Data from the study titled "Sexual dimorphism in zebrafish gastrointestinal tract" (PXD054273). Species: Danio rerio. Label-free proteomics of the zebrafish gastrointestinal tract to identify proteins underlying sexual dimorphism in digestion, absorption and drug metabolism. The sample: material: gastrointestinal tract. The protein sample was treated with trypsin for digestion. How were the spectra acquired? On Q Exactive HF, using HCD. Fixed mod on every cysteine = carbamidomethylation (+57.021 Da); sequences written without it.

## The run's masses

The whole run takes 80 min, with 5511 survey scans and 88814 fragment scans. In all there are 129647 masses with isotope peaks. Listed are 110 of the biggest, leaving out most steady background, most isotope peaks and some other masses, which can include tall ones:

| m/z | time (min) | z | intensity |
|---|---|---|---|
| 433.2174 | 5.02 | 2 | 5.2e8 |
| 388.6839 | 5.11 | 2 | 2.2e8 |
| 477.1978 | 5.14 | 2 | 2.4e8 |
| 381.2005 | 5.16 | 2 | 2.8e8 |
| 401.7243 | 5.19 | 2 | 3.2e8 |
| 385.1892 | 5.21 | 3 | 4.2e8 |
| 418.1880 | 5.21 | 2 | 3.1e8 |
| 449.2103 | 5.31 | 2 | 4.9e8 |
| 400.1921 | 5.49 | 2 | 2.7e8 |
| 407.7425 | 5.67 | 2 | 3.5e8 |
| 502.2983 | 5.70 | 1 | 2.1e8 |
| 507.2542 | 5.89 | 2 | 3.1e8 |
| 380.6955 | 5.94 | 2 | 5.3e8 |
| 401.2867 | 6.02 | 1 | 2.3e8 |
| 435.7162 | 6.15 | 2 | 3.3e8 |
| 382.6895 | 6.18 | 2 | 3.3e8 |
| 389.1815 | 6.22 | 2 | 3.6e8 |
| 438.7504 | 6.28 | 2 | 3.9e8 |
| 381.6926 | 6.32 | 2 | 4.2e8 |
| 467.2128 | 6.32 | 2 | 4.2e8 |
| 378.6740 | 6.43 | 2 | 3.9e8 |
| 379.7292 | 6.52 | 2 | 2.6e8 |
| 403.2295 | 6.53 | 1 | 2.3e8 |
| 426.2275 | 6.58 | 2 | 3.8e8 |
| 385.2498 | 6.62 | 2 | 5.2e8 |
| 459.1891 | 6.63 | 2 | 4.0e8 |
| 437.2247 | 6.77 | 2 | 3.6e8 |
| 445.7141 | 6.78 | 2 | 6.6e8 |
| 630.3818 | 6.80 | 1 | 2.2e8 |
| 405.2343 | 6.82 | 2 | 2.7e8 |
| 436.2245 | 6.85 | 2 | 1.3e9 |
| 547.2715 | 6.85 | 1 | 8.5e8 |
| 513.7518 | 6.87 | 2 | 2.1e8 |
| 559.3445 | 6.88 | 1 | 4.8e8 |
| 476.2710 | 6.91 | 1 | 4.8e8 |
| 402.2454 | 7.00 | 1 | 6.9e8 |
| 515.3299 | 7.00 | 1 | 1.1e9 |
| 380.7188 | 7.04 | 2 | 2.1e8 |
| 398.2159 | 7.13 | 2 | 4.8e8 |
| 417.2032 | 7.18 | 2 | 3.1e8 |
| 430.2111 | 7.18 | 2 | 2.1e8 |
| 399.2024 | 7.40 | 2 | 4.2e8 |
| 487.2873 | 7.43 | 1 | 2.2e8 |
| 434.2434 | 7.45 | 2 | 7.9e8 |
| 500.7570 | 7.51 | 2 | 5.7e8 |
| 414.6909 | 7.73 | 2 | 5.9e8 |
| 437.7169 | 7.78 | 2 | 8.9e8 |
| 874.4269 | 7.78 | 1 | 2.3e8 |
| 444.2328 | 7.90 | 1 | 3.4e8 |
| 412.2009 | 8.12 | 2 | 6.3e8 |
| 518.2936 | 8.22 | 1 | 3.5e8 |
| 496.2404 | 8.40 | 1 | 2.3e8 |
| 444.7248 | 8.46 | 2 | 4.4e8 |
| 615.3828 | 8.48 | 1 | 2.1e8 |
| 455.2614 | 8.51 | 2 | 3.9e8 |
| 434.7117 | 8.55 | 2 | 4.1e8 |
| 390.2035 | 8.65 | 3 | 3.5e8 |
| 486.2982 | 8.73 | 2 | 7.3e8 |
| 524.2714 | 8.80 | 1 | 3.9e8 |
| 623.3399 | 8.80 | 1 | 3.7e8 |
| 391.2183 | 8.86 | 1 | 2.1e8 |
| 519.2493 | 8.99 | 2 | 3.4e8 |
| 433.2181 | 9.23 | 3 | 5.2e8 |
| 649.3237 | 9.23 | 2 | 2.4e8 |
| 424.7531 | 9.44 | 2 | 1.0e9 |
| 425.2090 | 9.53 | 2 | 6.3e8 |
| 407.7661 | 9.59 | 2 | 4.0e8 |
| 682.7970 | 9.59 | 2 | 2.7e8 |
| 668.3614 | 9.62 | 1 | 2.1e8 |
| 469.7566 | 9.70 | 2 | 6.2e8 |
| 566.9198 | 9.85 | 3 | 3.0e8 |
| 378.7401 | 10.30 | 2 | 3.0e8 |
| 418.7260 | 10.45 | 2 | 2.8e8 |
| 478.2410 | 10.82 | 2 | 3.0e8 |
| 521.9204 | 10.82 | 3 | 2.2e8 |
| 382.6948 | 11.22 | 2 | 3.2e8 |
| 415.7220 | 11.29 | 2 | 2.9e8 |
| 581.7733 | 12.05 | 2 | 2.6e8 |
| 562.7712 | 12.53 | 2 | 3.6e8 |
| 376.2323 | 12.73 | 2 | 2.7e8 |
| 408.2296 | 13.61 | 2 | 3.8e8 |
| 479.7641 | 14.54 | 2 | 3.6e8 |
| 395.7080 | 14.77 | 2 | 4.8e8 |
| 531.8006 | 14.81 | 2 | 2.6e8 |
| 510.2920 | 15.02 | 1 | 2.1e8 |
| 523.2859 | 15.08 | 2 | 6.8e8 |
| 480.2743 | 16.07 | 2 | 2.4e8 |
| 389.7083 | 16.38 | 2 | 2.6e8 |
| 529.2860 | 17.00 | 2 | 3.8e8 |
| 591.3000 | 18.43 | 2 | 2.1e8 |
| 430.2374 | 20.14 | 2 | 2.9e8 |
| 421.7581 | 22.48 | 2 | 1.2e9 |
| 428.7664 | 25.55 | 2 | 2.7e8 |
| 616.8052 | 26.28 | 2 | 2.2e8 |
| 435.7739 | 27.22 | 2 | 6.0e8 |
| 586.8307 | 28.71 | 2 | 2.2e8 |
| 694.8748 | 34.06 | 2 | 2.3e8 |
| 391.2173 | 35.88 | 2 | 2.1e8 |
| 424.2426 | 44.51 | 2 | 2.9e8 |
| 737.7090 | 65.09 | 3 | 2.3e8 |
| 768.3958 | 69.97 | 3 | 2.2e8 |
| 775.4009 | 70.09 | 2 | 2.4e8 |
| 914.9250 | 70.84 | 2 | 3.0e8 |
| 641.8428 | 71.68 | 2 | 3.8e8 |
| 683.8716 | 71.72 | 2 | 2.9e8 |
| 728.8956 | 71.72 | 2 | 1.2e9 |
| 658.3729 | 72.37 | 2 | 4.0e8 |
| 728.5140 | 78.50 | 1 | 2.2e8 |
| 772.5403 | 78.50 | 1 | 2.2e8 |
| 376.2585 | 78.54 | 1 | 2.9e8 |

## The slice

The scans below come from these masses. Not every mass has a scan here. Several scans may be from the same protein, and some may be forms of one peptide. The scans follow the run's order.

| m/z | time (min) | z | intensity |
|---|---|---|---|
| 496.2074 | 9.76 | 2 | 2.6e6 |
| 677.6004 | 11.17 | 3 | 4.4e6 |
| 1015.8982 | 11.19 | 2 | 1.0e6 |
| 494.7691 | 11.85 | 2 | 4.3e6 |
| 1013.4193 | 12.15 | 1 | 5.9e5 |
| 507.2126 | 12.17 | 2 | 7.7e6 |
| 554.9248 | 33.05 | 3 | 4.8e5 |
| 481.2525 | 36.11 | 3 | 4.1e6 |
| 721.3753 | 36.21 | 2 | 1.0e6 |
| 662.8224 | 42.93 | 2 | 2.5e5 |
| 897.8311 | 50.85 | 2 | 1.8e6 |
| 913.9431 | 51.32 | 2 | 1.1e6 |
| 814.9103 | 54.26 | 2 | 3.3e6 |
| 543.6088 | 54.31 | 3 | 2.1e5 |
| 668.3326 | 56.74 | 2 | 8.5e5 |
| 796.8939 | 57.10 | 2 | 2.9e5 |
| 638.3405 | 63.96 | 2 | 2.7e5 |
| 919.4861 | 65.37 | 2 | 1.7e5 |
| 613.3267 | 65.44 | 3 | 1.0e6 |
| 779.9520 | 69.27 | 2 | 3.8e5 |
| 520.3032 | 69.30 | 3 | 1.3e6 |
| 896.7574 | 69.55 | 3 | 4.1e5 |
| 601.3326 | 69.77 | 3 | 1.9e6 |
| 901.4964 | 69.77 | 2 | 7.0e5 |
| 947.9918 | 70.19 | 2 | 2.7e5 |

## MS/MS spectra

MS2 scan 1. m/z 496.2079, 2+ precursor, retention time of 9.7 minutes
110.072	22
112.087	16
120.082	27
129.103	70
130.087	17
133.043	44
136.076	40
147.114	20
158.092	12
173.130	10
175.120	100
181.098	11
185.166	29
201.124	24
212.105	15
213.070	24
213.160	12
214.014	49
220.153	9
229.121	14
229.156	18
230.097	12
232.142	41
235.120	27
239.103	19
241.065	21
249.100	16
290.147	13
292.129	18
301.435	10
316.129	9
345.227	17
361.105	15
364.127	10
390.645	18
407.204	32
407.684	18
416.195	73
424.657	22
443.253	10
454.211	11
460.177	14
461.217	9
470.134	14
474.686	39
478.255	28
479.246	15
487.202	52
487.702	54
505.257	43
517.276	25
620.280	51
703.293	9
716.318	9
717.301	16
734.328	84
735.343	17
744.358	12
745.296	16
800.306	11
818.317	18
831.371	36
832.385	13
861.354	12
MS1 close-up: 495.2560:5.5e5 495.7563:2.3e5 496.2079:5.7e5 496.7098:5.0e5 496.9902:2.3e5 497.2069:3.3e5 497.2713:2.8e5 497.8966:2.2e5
Interpreted peaks:
175.12 → y1
232.14 → y2
345.23 → y3
505.26 → y4
620.28 → y5
734.33 → y6
831.37 → y7
416.20 → y7^2
158.09 → y1-NH3
716.32 → y6-H2O
717.30 → y6-NH3
407.68 → y7-NH3^2
470.13 → b4-NH3
133.04 → a1
230.10 → a2
487.20 → precursor-H2O^2
487.70 → precursor-NH3^2
212.11 → internal-PN
112.09 → imm. R-NH3
Suggested sequence: CPNDCLGR (near certain, 99%)

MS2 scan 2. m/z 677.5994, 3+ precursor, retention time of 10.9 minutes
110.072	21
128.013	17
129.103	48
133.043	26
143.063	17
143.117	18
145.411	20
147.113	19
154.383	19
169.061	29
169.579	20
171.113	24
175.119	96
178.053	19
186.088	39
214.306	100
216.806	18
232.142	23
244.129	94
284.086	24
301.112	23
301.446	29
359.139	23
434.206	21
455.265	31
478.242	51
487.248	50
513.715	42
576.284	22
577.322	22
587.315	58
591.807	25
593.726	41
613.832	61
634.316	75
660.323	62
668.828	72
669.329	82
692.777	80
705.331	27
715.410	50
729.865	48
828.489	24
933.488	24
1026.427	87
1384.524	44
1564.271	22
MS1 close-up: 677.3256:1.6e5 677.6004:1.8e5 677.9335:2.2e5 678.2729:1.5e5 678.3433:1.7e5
Interpreted peaks:
175.12 → y1
232.14 → y2
1026.43 → y9
513.72 → y9^2
593.73 → y10^2
1384.52 → y12
692.78 → y12^2
186.09 → b2
301.11 → b3
169.06 → b2-NH3
284.09 → b3-NH3
359.14 → internal-PTC
110.07 → imm. H
133.04 → imm. C(cam)
Suggested sequence: GQDCSVPTCPGNCNDHGR (very likely, 90%)

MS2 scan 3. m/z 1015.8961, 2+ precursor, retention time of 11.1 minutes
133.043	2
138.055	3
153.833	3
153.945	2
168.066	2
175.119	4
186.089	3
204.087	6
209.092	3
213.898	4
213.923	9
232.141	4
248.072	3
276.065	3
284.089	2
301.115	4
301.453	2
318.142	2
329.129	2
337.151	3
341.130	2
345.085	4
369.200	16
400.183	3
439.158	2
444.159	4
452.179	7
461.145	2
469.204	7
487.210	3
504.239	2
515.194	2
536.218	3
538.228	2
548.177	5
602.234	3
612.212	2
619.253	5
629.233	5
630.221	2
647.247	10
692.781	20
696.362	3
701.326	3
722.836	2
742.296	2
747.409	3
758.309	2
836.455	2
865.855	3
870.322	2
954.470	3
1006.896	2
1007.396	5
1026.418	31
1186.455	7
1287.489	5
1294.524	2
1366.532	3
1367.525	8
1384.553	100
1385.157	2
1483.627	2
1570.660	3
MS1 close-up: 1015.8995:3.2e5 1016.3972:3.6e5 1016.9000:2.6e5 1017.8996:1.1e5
Same neutral mass as scan 2, in a different charge state and at about the same time. The peaks in common include scan 2's b2, b3, y1, y2, y9, y12 and y12^2.
Interpreted peaks:
175.12 → y1
232.14 → y2
369.20 → y3
758.31 → y6
1026.42 → y9
1186.46 → y10
1287.49 → y11
1384.55 → y12
692.78 → y12^2
1483.63 → y13
1570.66 → y14
865.86 → y15^2
186.09 → b2
301.12 → b3
461.15 → b4
548.18 → b5
647.25 → b6
1366.53 → y12-H2O
1367.53 → y12-NH3
284.09 → b3-NH3
629.23 → b6-H2O
630.22 → b6-NH3
619.25 → a6
1006.90 → precursor-H2O^2
1007.40 → precursor-NH3^2
248.07 → internal-CS
276.07 → internal-DC
133.04 → imm. C(cam)
Suggested sequence: GQDCSVPTCPGNCNDHGR (near certain, 99%)

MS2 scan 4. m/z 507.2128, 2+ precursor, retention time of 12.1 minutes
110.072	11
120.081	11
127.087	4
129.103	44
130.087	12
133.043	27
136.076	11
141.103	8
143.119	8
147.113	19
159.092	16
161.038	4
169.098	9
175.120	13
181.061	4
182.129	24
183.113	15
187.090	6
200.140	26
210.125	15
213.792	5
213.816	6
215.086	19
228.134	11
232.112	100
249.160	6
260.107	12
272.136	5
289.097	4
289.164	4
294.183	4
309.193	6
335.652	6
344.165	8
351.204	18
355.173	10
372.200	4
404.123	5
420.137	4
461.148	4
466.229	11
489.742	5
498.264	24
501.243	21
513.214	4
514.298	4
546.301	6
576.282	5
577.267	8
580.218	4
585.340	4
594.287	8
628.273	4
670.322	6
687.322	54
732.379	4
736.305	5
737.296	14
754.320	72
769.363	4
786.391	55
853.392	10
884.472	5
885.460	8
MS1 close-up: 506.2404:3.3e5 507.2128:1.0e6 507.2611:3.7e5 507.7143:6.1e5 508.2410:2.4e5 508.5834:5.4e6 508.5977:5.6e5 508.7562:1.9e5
Interpreted peaks:
147.11 → y1
294.18 → y2
351.20 → y3
466.23 → y4
594.29 → y5
754.32 → y6
853.39 → y7
260.11 → b2
420.14 → b3
129.10 → y1-H2O
130.09 → y1-NH3
576.28 → y5-H2O
577.27 → y5-NH3
736.31 → y6-H2O
737.30 → y6-NH3
133.04 → a1
232.11 → a2
404.12 → internal-CQD
461.15 → internal-CQDG
120.08 → imm. F
Suggested sequence: CVCQDGFK (near certain, 99%)

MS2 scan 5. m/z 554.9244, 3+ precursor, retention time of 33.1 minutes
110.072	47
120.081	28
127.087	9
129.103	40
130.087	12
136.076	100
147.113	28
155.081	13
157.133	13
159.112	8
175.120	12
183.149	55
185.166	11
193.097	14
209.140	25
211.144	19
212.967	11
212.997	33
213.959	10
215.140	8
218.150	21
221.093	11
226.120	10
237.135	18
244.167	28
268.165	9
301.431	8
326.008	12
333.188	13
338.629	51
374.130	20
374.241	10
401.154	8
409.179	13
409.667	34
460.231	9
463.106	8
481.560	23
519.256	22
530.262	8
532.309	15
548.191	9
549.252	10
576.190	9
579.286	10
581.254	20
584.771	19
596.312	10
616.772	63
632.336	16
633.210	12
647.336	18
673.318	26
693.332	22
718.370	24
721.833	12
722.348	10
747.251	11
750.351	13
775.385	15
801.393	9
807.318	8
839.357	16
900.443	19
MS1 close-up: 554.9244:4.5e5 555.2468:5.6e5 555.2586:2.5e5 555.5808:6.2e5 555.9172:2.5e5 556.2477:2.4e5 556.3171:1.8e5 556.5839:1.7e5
Interpreted peaks:
147.11 → y1
244.17 → y2
839.36 → y7
581.25 → y11^2
616.77 → y12^2
673.32 → y13^2
721.83 → y14^2
481.56 → y14^3
750.35 → y15^2
221.09 → b2
129.10 → y1-H2O
130.09 → y1-NH3
584.77 → y12-CH4SO^2
193.10 → a2
549.25 → precursor-NH3^3
268.17 → internal-GPI
110.07 → imm. H
120.08 → imm. F
136.08 → imm. Y
Suggested sequence: YGPIAGGAHGEDM(+15.99)FPK (near certain, 99%)

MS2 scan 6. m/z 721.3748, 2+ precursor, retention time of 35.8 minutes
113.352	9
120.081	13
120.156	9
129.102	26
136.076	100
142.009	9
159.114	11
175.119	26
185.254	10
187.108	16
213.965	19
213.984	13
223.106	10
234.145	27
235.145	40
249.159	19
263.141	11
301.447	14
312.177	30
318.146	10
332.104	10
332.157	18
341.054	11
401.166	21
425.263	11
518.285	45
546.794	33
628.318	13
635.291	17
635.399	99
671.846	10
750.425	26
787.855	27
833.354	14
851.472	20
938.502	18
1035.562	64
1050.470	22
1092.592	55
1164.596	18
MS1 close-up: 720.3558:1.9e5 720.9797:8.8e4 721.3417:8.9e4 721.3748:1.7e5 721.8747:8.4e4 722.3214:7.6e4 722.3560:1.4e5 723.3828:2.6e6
Interpreted peaks:
175.12 → y1
312.18 → y2
425.26 → y3
635.40 → y5
750.43 → y6
851.47 → y7
938.50 → y8
1035.56 → y9
518.29 → y9^2
1092.59 → y10
546.79 → y10^2
628.32 → y11^2
671.85 → y12^2
187.11 → b2
332.16 → b3-H2O
159.11 → a2
318.15 → internal-YGP
401.17 → internal-PSTD
136.08 → imm. Y
Suggested sequence: VSYGPSTDPLIHR (near certain, 99%)

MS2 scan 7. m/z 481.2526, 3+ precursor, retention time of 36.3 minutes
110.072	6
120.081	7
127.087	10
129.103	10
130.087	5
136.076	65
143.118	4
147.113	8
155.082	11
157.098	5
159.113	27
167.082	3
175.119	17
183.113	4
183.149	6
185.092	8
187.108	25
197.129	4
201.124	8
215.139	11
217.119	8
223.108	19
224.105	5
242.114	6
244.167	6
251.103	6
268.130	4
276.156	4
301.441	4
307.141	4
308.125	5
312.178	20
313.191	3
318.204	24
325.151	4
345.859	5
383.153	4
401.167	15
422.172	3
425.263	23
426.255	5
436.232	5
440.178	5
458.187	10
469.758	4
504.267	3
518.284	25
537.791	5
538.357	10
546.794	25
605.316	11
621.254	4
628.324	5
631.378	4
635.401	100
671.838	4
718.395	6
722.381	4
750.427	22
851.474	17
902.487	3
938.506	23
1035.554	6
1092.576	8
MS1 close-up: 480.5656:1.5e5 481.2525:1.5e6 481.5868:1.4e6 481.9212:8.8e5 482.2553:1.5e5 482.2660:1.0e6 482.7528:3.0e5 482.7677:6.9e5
Same neutral mass as scan 6, in a different charge state and at about the same time. Recurring here: scan 6's y7, y8, y9, y9^2, y10, y10^2, y11^2 and y12^2.
Interpreted peaks:
175.12 → y1
312.18 → y2
425.26 → y3
635.40 → y5
318.20 → y5^2
750.43 → y6
851.47 → y7
938.51 → y8
469.76 → y8^2
1035.55 → y9
518.28 → y9^2
1092.58 → y10
546.79 → y10^2
628.32 → y11^2
671.84 → y12^2
187.11 → b2
537.79 → y10-H2O^2
159.11 → a2
127.09 → internal-GP-CO
155.08 → internal-GP
157.10 → internal-PS-CO
167.08 → internal-PS-H2O
185.09 → internal-PS
223.11 → internal-SY-CO
224.11 → internal-GPS-H2O
242.11 → internal-GPS
251.10 → internal-SY
308.13 → internal-SYG
401.17 → internal-PSTD
110.07 → imm. H
136.08 → imm. Y
Suggested sequence: VSYGPSTDPLIHR (near certain, 99%)

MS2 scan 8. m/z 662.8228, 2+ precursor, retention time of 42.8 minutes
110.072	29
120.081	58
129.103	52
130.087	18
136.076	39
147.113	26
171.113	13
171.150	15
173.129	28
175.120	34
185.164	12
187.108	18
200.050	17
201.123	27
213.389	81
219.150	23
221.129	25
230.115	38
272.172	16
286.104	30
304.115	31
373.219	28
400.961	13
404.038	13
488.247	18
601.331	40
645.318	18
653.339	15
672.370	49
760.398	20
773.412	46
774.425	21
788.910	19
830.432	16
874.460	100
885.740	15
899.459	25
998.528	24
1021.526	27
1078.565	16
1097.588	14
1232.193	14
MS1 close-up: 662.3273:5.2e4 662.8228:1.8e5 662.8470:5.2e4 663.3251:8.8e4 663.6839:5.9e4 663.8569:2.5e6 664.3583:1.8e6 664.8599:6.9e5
Interpreted peaks:
175.12 → y1
272.17 → y2
373.22 → y3
488.25 → y4
601.33 → y5
672.37 → y6
773.41 → y7
874.46 → y8
1021.53 → y9
304.12 → b3
286.10 → b3-H2O
120.08 → imm. F
Suggested sequence: SDTFTTALDTPR (near certain, 99%)

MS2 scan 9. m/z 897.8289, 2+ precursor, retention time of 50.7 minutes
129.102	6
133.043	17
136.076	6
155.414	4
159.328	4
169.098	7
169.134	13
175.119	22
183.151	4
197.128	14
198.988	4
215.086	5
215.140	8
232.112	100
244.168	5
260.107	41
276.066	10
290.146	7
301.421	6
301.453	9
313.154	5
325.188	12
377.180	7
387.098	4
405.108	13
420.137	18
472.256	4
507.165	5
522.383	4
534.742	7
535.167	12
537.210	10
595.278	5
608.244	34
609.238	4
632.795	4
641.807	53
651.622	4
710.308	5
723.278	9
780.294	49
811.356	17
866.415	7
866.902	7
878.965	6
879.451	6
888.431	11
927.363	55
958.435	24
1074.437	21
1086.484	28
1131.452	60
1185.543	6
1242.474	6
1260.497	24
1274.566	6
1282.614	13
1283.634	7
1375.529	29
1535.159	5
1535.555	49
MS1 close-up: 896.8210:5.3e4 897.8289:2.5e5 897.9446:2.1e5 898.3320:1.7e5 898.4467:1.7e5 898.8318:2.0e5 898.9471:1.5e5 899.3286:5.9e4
Interpreted peaks:
175.12 → y1
290.15 → y2
377.18 → y3
537.21 → y4
608.24 → y5
723.28 → y6
780.29 → y7
927.36 → y8
1074.44 → y9
1131.45 → y10
1260.50 → y11
1375.53 → y12
1535.56 → y13
260.11 → b2
420.14 → b3
535.17 → b4
1242.47 → y11-H2O
133.04 → a1
232.11 → a2
276.07 → internal-CD
387.10 → internal-CDE-H2O
405.11 → internal-CDE
Suggested sequence: CVCDEGFFGDACSDR (near certain, 99%)

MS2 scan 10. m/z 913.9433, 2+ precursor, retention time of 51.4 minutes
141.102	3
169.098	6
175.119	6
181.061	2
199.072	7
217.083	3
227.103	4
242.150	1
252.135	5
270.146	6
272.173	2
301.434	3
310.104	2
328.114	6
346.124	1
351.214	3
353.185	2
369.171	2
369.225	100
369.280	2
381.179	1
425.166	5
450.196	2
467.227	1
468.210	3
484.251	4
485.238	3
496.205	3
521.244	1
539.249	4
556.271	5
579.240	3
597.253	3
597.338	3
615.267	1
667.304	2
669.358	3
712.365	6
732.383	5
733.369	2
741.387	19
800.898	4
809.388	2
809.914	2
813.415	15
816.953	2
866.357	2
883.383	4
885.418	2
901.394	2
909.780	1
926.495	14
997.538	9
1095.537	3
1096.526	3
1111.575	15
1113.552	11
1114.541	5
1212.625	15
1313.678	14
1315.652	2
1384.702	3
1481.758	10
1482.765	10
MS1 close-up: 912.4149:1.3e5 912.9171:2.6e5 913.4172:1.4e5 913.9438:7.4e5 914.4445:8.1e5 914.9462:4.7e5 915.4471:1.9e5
Interpreted peaks:
175.12 → y1
272.17 → y2
369.23 → y3
484.25 → y4
597.34 → y5
712.37 → y6
813.42 → y7
926.50 → y8
997.54 → y9
1111.58 → y10
1212.63 → y11
1313.68 → y12
1384.70 → y13
1481.76 → y14
741.39 → y14^2
217.08 → b2
346.12 → b3
615.27 → b6
901.39 → b9
351.21 → y3-H2O
467.23 → y4-NH3
732.38 → y14-H2O^2
199.07 → b2-H2O
328.11 → b3-H2O
425.17 → b4-H2O
496.21 → b5-H2O
597.25 → b6-H2O
883.38 → b9-H2O
141.10 → internal-PA-CO
169.10 → internal-PA
227.10 → internal-EP
252.14 → internal-PAT-H2O
270.15 → internal-PAT
485.24 → internal-PATTN
556.27 → internal-PATTNA
1482.77 → y14 iso1
Suggested sequence: ESEPATTNALTDLDPPR (near certain, 99%)

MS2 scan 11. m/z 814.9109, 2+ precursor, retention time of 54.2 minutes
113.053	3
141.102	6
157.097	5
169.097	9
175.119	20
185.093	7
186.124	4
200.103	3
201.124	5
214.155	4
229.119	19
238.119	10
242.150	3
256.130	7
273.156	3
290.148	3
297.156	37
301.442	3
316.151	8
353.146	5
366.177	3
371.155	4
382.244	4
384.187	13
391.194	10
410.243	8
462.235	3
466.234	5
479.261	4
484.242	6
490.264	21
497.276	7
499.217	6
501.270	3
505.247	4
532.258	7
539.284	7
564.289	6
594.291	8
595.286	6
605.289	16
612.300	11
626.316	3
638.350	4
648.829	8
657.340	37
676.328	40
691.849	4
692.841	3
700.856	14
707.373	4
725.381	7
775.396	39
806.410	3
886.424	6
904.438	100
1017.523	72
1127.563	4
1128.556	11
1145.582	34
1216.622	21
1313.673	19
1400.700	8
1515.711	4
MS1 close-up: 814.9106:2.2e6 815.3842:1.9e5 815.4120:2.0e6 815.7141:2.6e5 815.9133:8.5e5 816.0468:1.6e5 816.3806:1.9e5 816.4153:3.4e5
Interpreted peaks:
175.12 → y1
290.15 → y2
391.19 → y3
490.26 → y4
605.29 → y5
676.33 → y6
775.40 → y7
904.44 → y8
1017.52 → y9
1145.58 → y10
1216.62 → y11
1313.67 → y12
657.34 → y12^2
1400.70 → y13
700.86 → y13^2
229.12 → b2
316.15 → b3
484.24 → b5
612.30 → b6
725.38 → b7
886.42 → y8-H2O
1127.56 → y10-H2O
1128.56 → y10-NH3
564.29 → y10-H2O^2
648.83 → y12-NH3^2
691.85 → y13-H2O^2
466.23 → b5-H2O
594.29 → b6-H2O
707.37 → b7-H2O
201.12 → a2
141.10 → internal-PA-CO
157.10 → internal-SP-CO
169.10 → internal-PA
185.09 → internal-SP
200.10 → internal-AQ
214.16 → internal-QI-CO
238.12 → internal-SPA-H2O
242.15 → internal-QI
256.13 → internal-SPA
297.16 → internal-PAQ
371.16 → internal-DSPA
384.19 → internal-SPAQ
410.24 → internal-PAQI
539.28 → internal-PAQIE
638.35 → internal-PAQIEV
Suggested sequence: IDSPAQIEVADVTDR (near certain, 99%)

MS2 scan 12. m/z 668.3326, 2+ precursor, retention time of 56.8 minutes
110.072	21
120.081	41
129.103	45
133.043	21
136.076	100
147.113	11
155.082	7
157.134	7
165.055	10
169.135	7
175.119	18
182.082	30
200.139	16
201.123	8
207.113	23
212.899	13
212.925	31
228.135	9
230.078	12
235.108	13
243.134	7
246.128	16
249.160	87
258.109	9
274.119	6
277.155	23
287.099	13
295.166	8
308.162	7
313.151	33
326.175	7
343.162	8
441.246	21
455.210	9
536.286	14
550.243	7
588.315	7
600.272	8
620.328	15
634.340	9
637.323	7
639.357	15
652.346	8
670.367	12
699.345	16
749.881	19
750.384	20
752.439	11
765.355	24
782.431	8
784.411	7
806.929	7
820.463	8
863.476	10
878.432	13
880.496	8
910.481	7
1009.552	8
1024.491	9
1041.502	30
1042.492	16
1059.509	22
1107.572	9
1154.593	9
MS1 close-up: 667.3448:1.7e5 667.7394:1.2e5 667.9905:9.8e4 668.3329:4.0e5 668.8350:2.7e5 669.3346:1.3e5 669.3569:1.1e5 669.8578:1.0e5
Interpreted peaks: no assignments
Suggested sequence: not identified

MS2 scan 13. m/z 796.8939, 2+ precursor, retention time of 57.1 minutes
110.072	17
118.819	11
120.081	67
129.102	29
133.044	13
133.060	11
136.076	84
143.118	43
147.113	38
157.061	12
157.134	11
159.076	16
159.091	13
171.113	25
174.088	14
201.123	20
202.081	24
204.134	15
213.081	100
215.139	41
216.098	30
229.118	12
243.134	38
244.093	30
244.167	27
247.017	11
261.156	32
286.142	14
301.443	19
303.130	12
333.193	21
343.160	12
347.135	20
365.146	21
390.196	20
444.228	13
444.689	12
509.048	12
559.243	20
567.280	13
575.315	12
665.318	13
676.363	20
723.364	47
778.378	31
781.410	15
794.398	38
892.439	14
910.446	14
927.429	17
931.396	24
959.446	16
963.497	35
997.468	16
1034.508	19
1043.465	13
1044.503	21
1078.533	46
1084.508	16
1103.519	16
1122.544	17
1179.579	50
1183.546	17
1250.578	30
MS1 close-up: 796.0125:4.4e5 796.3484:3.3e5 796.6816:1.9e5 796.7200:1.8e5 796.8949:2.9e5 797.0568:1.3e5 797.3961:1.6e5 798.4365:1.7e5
Interpreted peaks:
147.11 → y1
333.19 → y2
575.32 → y4
676.36 → y5
963.50 → y8
1078.53 → y9
1179.58 → y10
171.11 → b2
286.14 → b3
129.10 → y1-H2O
444.23 → y3-H2O
143.12 → a2
343.16 → internal-VDQ
159.09 → imm. W
Suggested sequence: AVDQTDSSITLEWK (near certain, 99%)

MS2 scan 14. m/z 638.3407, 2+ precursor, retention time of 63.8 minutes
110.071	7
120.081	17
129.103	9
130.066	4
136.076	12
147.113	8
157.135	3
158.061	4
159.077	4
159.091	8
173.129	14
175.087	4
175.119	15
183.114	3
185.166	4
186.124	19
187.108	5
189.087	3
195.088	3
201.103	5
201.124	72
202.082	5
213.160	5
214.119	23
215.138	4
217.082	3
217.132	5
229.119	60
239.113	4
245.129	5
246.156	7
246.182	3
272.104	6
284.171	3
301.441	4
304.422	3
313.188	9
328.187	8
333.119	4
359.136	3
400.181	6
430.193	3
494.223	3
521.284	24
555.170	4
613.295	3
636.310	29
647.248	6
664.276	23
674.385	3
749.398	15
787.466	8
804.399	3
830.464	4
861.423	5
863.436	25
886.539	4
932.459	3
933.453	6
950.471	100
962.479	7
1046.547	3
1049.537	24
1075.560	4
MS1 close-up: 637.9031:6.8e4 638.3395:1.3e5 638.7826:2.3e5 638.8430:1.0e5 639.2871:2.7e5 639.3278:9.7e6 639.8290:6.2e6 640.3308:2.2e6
Interpreted peaks:
147.11 → y1
284.17 → y2
804.40 → y6
861.42 → y7
962.48 → y8
1075.56 → y9
201.12 → b2
129.10 → y1-H2O
183.11 → b2-H2O
173.13 → a2
110.07 → imm. H
120.08 → imm. F
Suggested sequence: SIITGIEMFHK (near certain, 98%)
Likely interfering peptide: DLVSNLDFQAR [z=2] - y1 175.12, b2 229.12, y2 246.16, b3 328.19, y4 521.28, y5 636.31, y6 749.40, y7 863.44, y8 950.47, y9 1049.54

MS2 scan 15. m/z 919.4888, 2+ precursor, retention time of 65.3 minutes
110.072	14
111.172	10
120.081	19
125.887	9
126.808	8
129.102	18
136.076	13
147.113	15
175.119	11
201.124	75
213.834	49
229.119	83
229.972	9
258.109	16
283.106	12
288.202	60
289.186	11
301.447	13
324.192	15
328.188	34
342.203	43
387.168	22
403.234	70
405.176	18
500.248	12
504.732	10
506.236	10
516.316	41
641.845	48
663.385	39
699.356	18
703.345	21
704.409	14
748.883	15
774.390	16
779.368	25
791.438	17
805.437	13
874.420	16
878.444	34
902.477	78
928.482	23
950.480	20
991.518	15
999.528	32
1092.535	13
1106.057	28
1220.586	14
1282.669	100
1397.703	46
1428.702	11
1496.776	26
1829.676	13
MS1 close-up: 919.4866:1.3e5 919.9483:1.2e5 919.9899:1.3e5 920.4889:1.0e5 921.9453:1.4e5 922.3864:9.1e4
Interpreted peaks:
175.12 → y1
288.20 → y2
403.23 → y3
928.48 → y8
999.53 → y9
1282.67 → y12
641.85 → y12^2
1397.70 → y13
699.36 → y13^2
1496.78 → y14
748.88 → y14^2
805.44 → y15^2
229.12 → b2
342.20 → b3
324.19 → b3-H2O
201.12 → a2
328.19 → internal-IVD
110.07 → imm. H
Suggested sequence: EVIVDPSVASHTLSN(+0.98)LR (near certain, 98%)

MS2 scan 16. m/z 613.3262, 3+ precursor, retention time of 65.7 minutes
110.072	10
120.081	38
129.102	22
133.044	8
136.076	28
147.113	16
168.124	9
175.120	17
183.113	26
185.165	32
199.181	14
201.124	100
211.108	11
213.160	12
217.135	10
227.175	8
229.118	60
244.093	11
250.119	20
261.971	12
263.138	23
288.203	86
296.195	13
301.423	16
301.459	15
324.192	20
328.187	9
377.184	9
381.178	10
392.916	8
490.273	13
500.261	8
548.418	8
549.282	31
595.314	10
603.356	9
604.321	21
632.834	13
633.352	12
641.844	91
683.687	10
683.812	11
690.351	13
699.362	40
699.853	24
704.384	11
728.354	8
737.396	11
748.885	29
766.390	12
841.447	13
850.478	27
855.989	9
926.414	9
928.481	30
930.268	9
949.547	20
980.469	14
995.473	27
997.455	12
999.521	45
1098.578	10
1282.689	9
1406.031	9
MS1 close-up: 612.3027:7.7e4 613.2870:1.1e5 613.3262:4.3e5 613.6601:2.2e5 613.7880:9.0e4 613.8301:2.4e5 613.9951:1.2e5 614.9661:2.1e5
Same neutral mass as scan 15, in a different charge state and at about the same time. Recurring here: scan 15's y1, y2, y8, y9, y12, y12^2, y13^2 and y14^2.
Interpreted peaks:
175.12 → y1
288.20 → y2
603.36 → y5
704.38 → y6
841.45 → y7
928.48 → y8
999.52 → y9
500.26 → y9^2
1098.58 → y10
1282.69 → y12
641.84 → y12^2
699.36 → y13^2
748.89 → y14^2
229.12 → b2
632.83 → y12-H2O^2
690.35 → y13-H2O^2
211.11 → b2-H2O
324.19 → b3-H2O
201.12 → a2
185.17 → internal-VI-CO
213.16 → internal-VI
328.19 → internal-IVD
110.07 → imm. H
Suggested sequence: EVIVDPSVASHTLSN(+0.98)LR (near certain, 98%)

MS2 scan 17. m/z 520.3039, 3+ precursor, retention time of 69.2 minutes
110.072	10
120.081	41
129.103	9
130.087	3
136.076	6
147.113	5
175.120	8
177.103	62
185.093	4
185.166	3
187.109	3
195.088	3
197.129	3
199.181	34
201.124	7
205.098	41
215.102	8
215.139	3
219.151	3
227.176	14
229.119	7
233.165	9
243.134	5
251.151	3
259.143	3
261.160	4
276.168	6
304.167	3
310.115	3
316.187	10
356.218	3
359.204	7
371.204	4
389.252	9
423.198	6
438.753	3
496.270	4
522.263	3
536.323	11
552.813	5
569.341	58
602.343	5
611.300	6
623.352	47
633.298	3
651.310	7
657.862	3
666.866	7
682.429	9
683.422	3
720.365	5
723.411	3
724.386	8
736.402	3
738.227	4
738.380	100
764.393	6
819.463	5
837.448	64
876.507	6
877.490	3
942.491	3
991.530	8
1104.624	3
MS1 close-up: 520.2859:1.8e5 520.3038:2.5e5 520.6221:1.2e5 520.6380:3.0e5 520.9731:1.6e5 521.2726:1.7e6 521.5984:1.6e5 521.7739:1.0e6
Interpreted peaks:
175.12 → y1
359.20 → y3
569.34 → y5
682.43 → y6
876.51 → y8
438.75 → y8^2
991.53 → y9
496.27 → y9^2
1104.62 → y10
552.81 → y10^2
602.34 → y11^2
666.87 → y12^2
723.41 → y13^2
227.18 → b2
356.22 → b3
276.17 → y5-H2O^2
657.86 → y12-H2O^2
199.18 → a2
310.12 → internal-DGH
423.20 → internal-IDGH
110.07 → imm. H
Suggested sequence: LLEVIDGHIPLPSR (near certain, 99%)
Likely interfering peptide: GFVDSFLTR [z=2] - b2 205.10, b3 304.17, y3 389.25, y4 536.32, y5 623.35, y6 738.38, y7 837.45

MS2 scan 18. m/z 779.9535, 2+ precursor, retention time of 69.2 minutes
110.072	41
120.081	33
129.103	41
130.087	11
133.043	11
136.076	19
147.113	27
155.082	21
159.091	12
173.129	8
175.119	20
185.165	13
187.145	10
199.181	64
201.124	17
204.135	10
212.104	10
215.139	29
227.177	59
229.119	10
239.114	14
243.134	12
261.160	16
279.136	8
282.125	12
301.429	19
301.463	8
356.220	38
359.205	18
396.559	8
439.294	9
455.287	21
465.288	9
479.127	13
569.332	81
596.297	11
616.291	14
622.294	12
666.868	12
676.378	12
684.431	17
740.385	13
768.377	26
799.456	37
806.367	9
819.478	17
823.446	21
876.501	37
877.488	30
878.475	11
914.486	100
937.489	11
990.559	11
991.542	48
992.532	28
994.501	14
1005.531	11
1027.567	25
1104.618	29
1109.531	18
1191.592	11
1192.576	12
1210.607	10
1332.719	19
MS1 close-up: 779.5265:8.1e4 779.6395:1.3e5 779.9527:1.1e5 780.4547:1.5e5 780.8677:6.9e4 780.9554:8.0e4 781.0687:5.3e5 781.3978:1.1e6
The same neutral mass as scan 17, at another charge and at about the same time. Recurring here: that scan's b3, y1, y3, y5, y8, y9, y10 and y12^2.
Interpreted peaks:
175.12 → y1
359.21 → y3
569.33 → y5
819.48 → y7
876.50 → y8
991.54 → y9
1104.62 → y10
1332.72 → y12
666.87 → y12^2
227.18 → b2
356.22 → b3
455.29 → b4
877.49 → b8
990.56 → b9
199.18 → a2
110.07 → imm. H
Suggested sequence: LLEVIDGHIPLPSR (near certain, 99%)

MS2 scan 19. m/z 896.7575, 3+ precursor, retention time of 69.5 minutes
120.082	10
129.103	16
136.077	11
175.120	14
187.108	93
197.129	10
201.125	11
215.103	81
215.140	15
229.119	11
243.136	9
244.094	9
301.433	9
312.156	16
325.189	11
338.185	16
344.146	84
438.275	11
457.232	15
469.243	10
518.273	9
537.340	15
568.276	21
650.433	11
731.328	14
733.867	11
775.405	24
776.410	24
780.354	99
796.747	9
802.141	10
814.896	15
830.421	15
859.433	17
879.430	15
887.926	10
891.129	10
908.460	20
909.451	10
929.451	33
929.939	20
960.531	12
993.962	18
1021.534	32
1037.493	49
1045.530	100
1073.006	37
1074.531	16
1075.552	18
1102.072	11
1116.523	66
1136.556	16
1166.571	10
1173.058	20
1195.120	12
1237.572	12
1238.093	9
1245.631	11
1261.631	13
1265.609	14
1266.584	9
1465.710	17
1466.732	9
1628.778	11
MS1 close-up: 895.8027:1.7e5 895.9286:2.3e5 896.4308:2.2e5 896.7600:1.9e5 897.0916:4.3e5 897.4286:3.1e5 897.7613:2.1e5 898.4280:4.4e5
Interpreted peaks:
175.12 → y1
338.19 → y2
568.28 → y4
780.35 → y6
908.46 → y7
1021.53 → y8
1136.56 → y9
1265.61 → y10
1465.71 → y12
1628.78 → y13
814.90 → y13^2
929.45 → y15^2
993.96 → y16^2
1037.49 → y17^2
1073.01 → y18^2
1116.52 → y19^2
1173.06 → y20^2
1237.57 → y21^2
215.10 → b2
344.15 → b3
457.23 → b4
187.11 → a2
201.13 → internal-LS
215.14 → internal-EL-CO
229.12 → internal-VE
243.14 → internal-EL
136.08 → imm. Y
Suggested sequence: DVELSASETQYSLEDLKPDTQ(+0.98)YR (near certain, 98%)

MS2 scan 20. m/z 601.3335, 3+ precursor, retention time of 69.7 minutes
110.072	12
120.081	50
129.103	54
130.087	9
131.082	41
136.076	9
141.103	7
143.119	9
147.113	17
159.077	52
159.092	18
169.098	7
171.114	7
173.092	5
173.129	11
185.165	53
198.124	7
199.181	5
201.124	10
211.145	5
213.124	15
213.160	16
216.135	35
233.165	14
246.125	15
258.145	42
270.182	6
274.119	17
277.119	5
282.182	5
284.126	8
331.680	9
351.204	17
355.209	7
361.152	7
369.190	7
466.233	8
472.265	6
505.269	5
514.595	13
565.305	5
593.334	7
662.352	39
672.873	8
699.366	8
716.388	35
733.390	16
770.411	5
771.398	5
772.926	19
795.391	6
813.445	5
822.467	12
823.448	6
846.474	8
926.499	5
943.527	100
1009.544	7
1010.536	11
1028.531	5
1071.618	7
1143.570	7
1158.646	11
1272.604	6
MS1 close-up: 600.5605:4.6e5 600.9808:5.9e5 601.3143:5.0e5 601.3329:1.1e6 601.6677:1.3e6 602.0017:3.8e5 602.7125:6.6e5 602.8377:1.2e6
Interpreted peaks:
147.11 → y1
351.20 → y3
466.23 → y4
565.31 → y5
662.35 → y6
331.68 → y6^2
733.39 → y7
846.47 → y8
943.53 → y9
472.27 → y9^2
1071.62 → y10
1158.65 → y11
672.87 → y12^2
716.39 → y13^2
772.93 → y14^2
822.47 → y15^2
159.08 → b2
258.15 → b3
129.10 → y1-H2O
130.09 → y1-NH3
926.50 → y9-NH3
131.08 → a2
141.10 → internal-AP-CO
143.12 → internal-AV-CO
169.10 → internal-AP
171.11 → internal-AV
173.13 → internal-IS-CO
185.17 → internal-VI-CO
198.12 → internal-SK-H2O
201.12 → internal-IS
211.15 → internal-PL
213.16 → internal-VI
216.14 → internal-SK
246.13 → internal-SW-CO
274.12 → internal-SW
282.18 → internal-PLA
361.15 → internal-SWS
593.33 → internal-PLAPVD
120.08 → imm. F
159.09 → imm. W
Suggested sequence: SAVISWSKPLAPVDGFK (near certain, 99%)

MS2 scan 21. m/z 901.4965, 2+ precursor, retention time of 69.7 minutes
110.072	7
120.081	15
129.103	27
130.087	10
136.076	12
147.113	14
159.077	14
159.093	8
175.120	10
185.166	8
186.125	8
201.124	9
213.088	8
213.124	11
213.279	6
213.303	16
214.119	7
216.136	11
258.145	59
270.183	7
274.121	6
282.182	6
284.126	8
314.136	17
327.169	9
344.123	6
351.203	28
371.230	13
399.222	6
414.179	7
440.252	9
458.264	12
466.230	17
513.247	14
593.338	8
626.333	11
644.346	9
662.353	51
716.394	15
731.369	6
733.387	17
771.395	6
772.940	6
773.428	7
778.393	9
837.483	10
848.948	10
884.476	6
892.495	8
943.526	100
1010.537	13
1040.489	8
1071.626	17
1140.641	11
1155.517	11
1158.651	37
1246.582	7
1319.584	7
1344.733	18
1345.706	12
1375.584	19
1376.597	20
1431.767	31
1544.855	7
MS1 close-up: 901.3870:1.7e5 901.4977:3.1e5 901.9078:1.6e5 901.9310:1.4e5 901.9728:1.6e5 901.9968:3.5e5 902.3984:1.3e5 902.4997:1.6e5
The same neutral mass as scan 20, in a different charge state and at about the same time. Recurring here: that scan's y4, y6, y7, y9, y10, y11, y13^2 and y14^2.
Interpreted peaks:
147.11 → y1
351.20 → y3
466.23 → y4
662.35 → y6
733.39 → y7
943.53 → y9
1071.63 → y10
1158.65 → y11
1344.73 → y12
1431.77 → y13
716.39 → y13^2
1544.86 → y14
772.94 → y14^2
159.08 → b2
258.15 → b3
371.23 → b4
458.26 → b5
644.35 → b6
731.37 → b7
1140.64 → b11
129.10 → y1-H2O
130.09 → y1-NH3
440.25 → b5-H2O
626.33 → b6-H2O
892.50 → precursor-H2O^2
201.12 → internal-IS
216.14 → internal-SK
274.12 → internal-SW
282.18 → internal-PLA
120.08 → imm. F
159.09 → imm. W
Suggested sequence: SAVISWSKPLAPVDGFK (near certain, 99%)

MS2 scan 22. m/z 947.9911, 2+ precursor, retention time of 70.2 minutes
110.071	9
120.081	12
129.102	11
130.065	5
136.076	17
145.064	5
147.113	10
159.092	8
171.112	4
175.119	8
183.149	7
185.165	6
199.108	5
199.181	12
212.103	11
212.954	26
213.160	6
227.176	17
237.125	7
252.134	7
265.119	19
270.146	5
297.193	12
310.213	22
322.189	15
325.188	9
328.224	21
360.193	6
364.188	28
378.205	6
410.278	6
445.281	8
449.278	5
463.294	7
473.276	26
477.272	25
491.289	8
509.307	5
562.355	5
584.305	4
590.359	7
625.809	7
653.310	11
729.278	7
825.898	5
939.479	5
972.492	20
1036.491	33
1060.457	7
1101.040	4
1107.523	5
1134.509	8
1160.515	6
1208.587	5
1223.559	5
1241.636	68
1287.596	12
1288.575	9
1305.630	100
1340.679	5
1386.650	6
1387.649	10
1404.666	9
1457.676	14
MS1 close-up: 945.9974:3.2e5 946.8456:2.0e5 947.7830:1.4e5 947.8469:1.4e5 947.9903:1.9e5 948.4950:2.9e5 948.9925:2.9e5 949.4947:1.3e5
Interpreted peaks:
175.12 → y1
322.19 → y2
1036.49 → y9
1107.52 → y10
1208.59 → y11
1305.63 → y12
227.18 → b2
328.22 → b3
491.29 → b4
590.36 → b5
825.90 → y15-H2O^2
310.21 → b3-H2O
473.28 → b4-H2O
199.18 → a2
463.29 → a4
939.48 → precursor-NH3^2
171.11 → internal-GL
199.11 → internal-PT
237.13 → internal-TY-CO
252.13 → internal-PTA-H2O
265.12 → internal-TY
270.15 → internal-PTA
360.19 → internal-YVP
364.19 → internal-TYV
378.21 → internal-ITY
477.27 → internal-ITYV
120.08 → imm. F
136.08 → imm. Y
Suggested sequence: LITYVPTAP(+15.99)GGLQMDFR (toss-up, 50%); else LITYVPTAPGGLQM(+15.99)DFR (toss-up, 50%)
These differ only in where the modification sits.

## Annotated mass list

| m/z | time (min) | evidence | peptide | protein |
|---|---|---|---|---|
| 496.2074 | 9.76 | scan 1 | CPNDCLGR | tnca |
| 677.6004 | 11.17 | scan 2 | GQDCSVPTCPGNCNDHGR | tnca |
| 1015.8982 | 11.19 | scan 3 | GQDCSVPTCPGNCNDHGR | tnca |
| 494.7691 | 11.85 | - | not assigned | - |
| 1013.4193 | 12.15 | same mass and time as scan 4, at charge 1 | CVCQDGFK | tnca |
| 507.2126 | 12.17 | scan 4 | CVCQDGFK | tnca |
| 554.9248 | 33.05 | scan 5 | YGPIAGGAHGEDM(+15.99)FPK | tnca |
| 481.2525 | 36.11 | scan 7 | VSYGPSTDPLIHR | tnca |
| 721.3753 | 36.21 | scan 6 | VSYGPSTDPLIHR | tnca |
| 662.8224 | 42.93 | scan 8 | SDTFTTALDTPR | tnca |
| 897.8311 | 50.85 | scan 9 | CVCDEGFFGDACSDR | tnca |
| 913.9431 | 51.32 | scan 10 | ESEPATTNALTDLDPPR | tnca |
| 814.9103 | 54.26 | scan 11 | IDSPAQIEVADVTDR | tnca |
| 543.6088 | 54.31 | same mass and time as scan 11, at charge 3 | IDSPAQIEVADVTDR | tnca |
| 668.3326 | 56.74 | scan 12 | not assigned | - |
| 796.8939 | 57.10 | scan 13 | AVDQTDSSITLEWK | tnca |
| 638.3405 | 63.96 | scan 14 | SIITGIEMFHK | tufm |
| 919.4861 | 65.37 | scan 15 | EVIVDPSVASHTLSN(+0.98)LR | tnca |
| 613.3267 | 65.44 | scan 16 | EVIVDPSVASHTLSN(+0.98)LR | tnca |
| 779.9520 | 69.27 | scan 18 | LLEVIDGHIPLPSR | tufm |
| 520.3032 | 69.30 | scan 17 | LLEVIDGHIPLPSR | tufm |
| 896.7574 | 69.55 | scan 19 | DVELSASETQYSLEDLKPDTQ(+0.98)YR | tnca |
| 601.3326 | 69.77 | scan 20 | SAVISWSKPLAPVDGFK | tnca |
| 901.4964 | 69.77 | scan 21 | SAVISWSKPLAPVDGFK | tnca |
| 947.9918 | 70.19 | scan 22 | LITYVPTAP(+15.99)GGLQMDFR (site uncertain) | tnca |

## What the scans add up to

- Scans 1, 2, 3, 4, 5, 6, 7, 8, 9, 10, 11, 13, 15, 16, 19, 20, 21 and 22: 14 peptides of Tenascin isoform X1 (tnca, A0AB32TRK9). These scans cover residues 501-508, 516-541, 547-561, 622-638, 771-838, 869-882, 895-910, 941-957, 1927-1938 and 2065-2081 of its 2336 residues.
- Scans 14, 17 and 18: 2 peptides of Elongation factor Tu (tufm, Q5BJ17). These scans cover residues 234-247 and 296-306 of its 448 residues.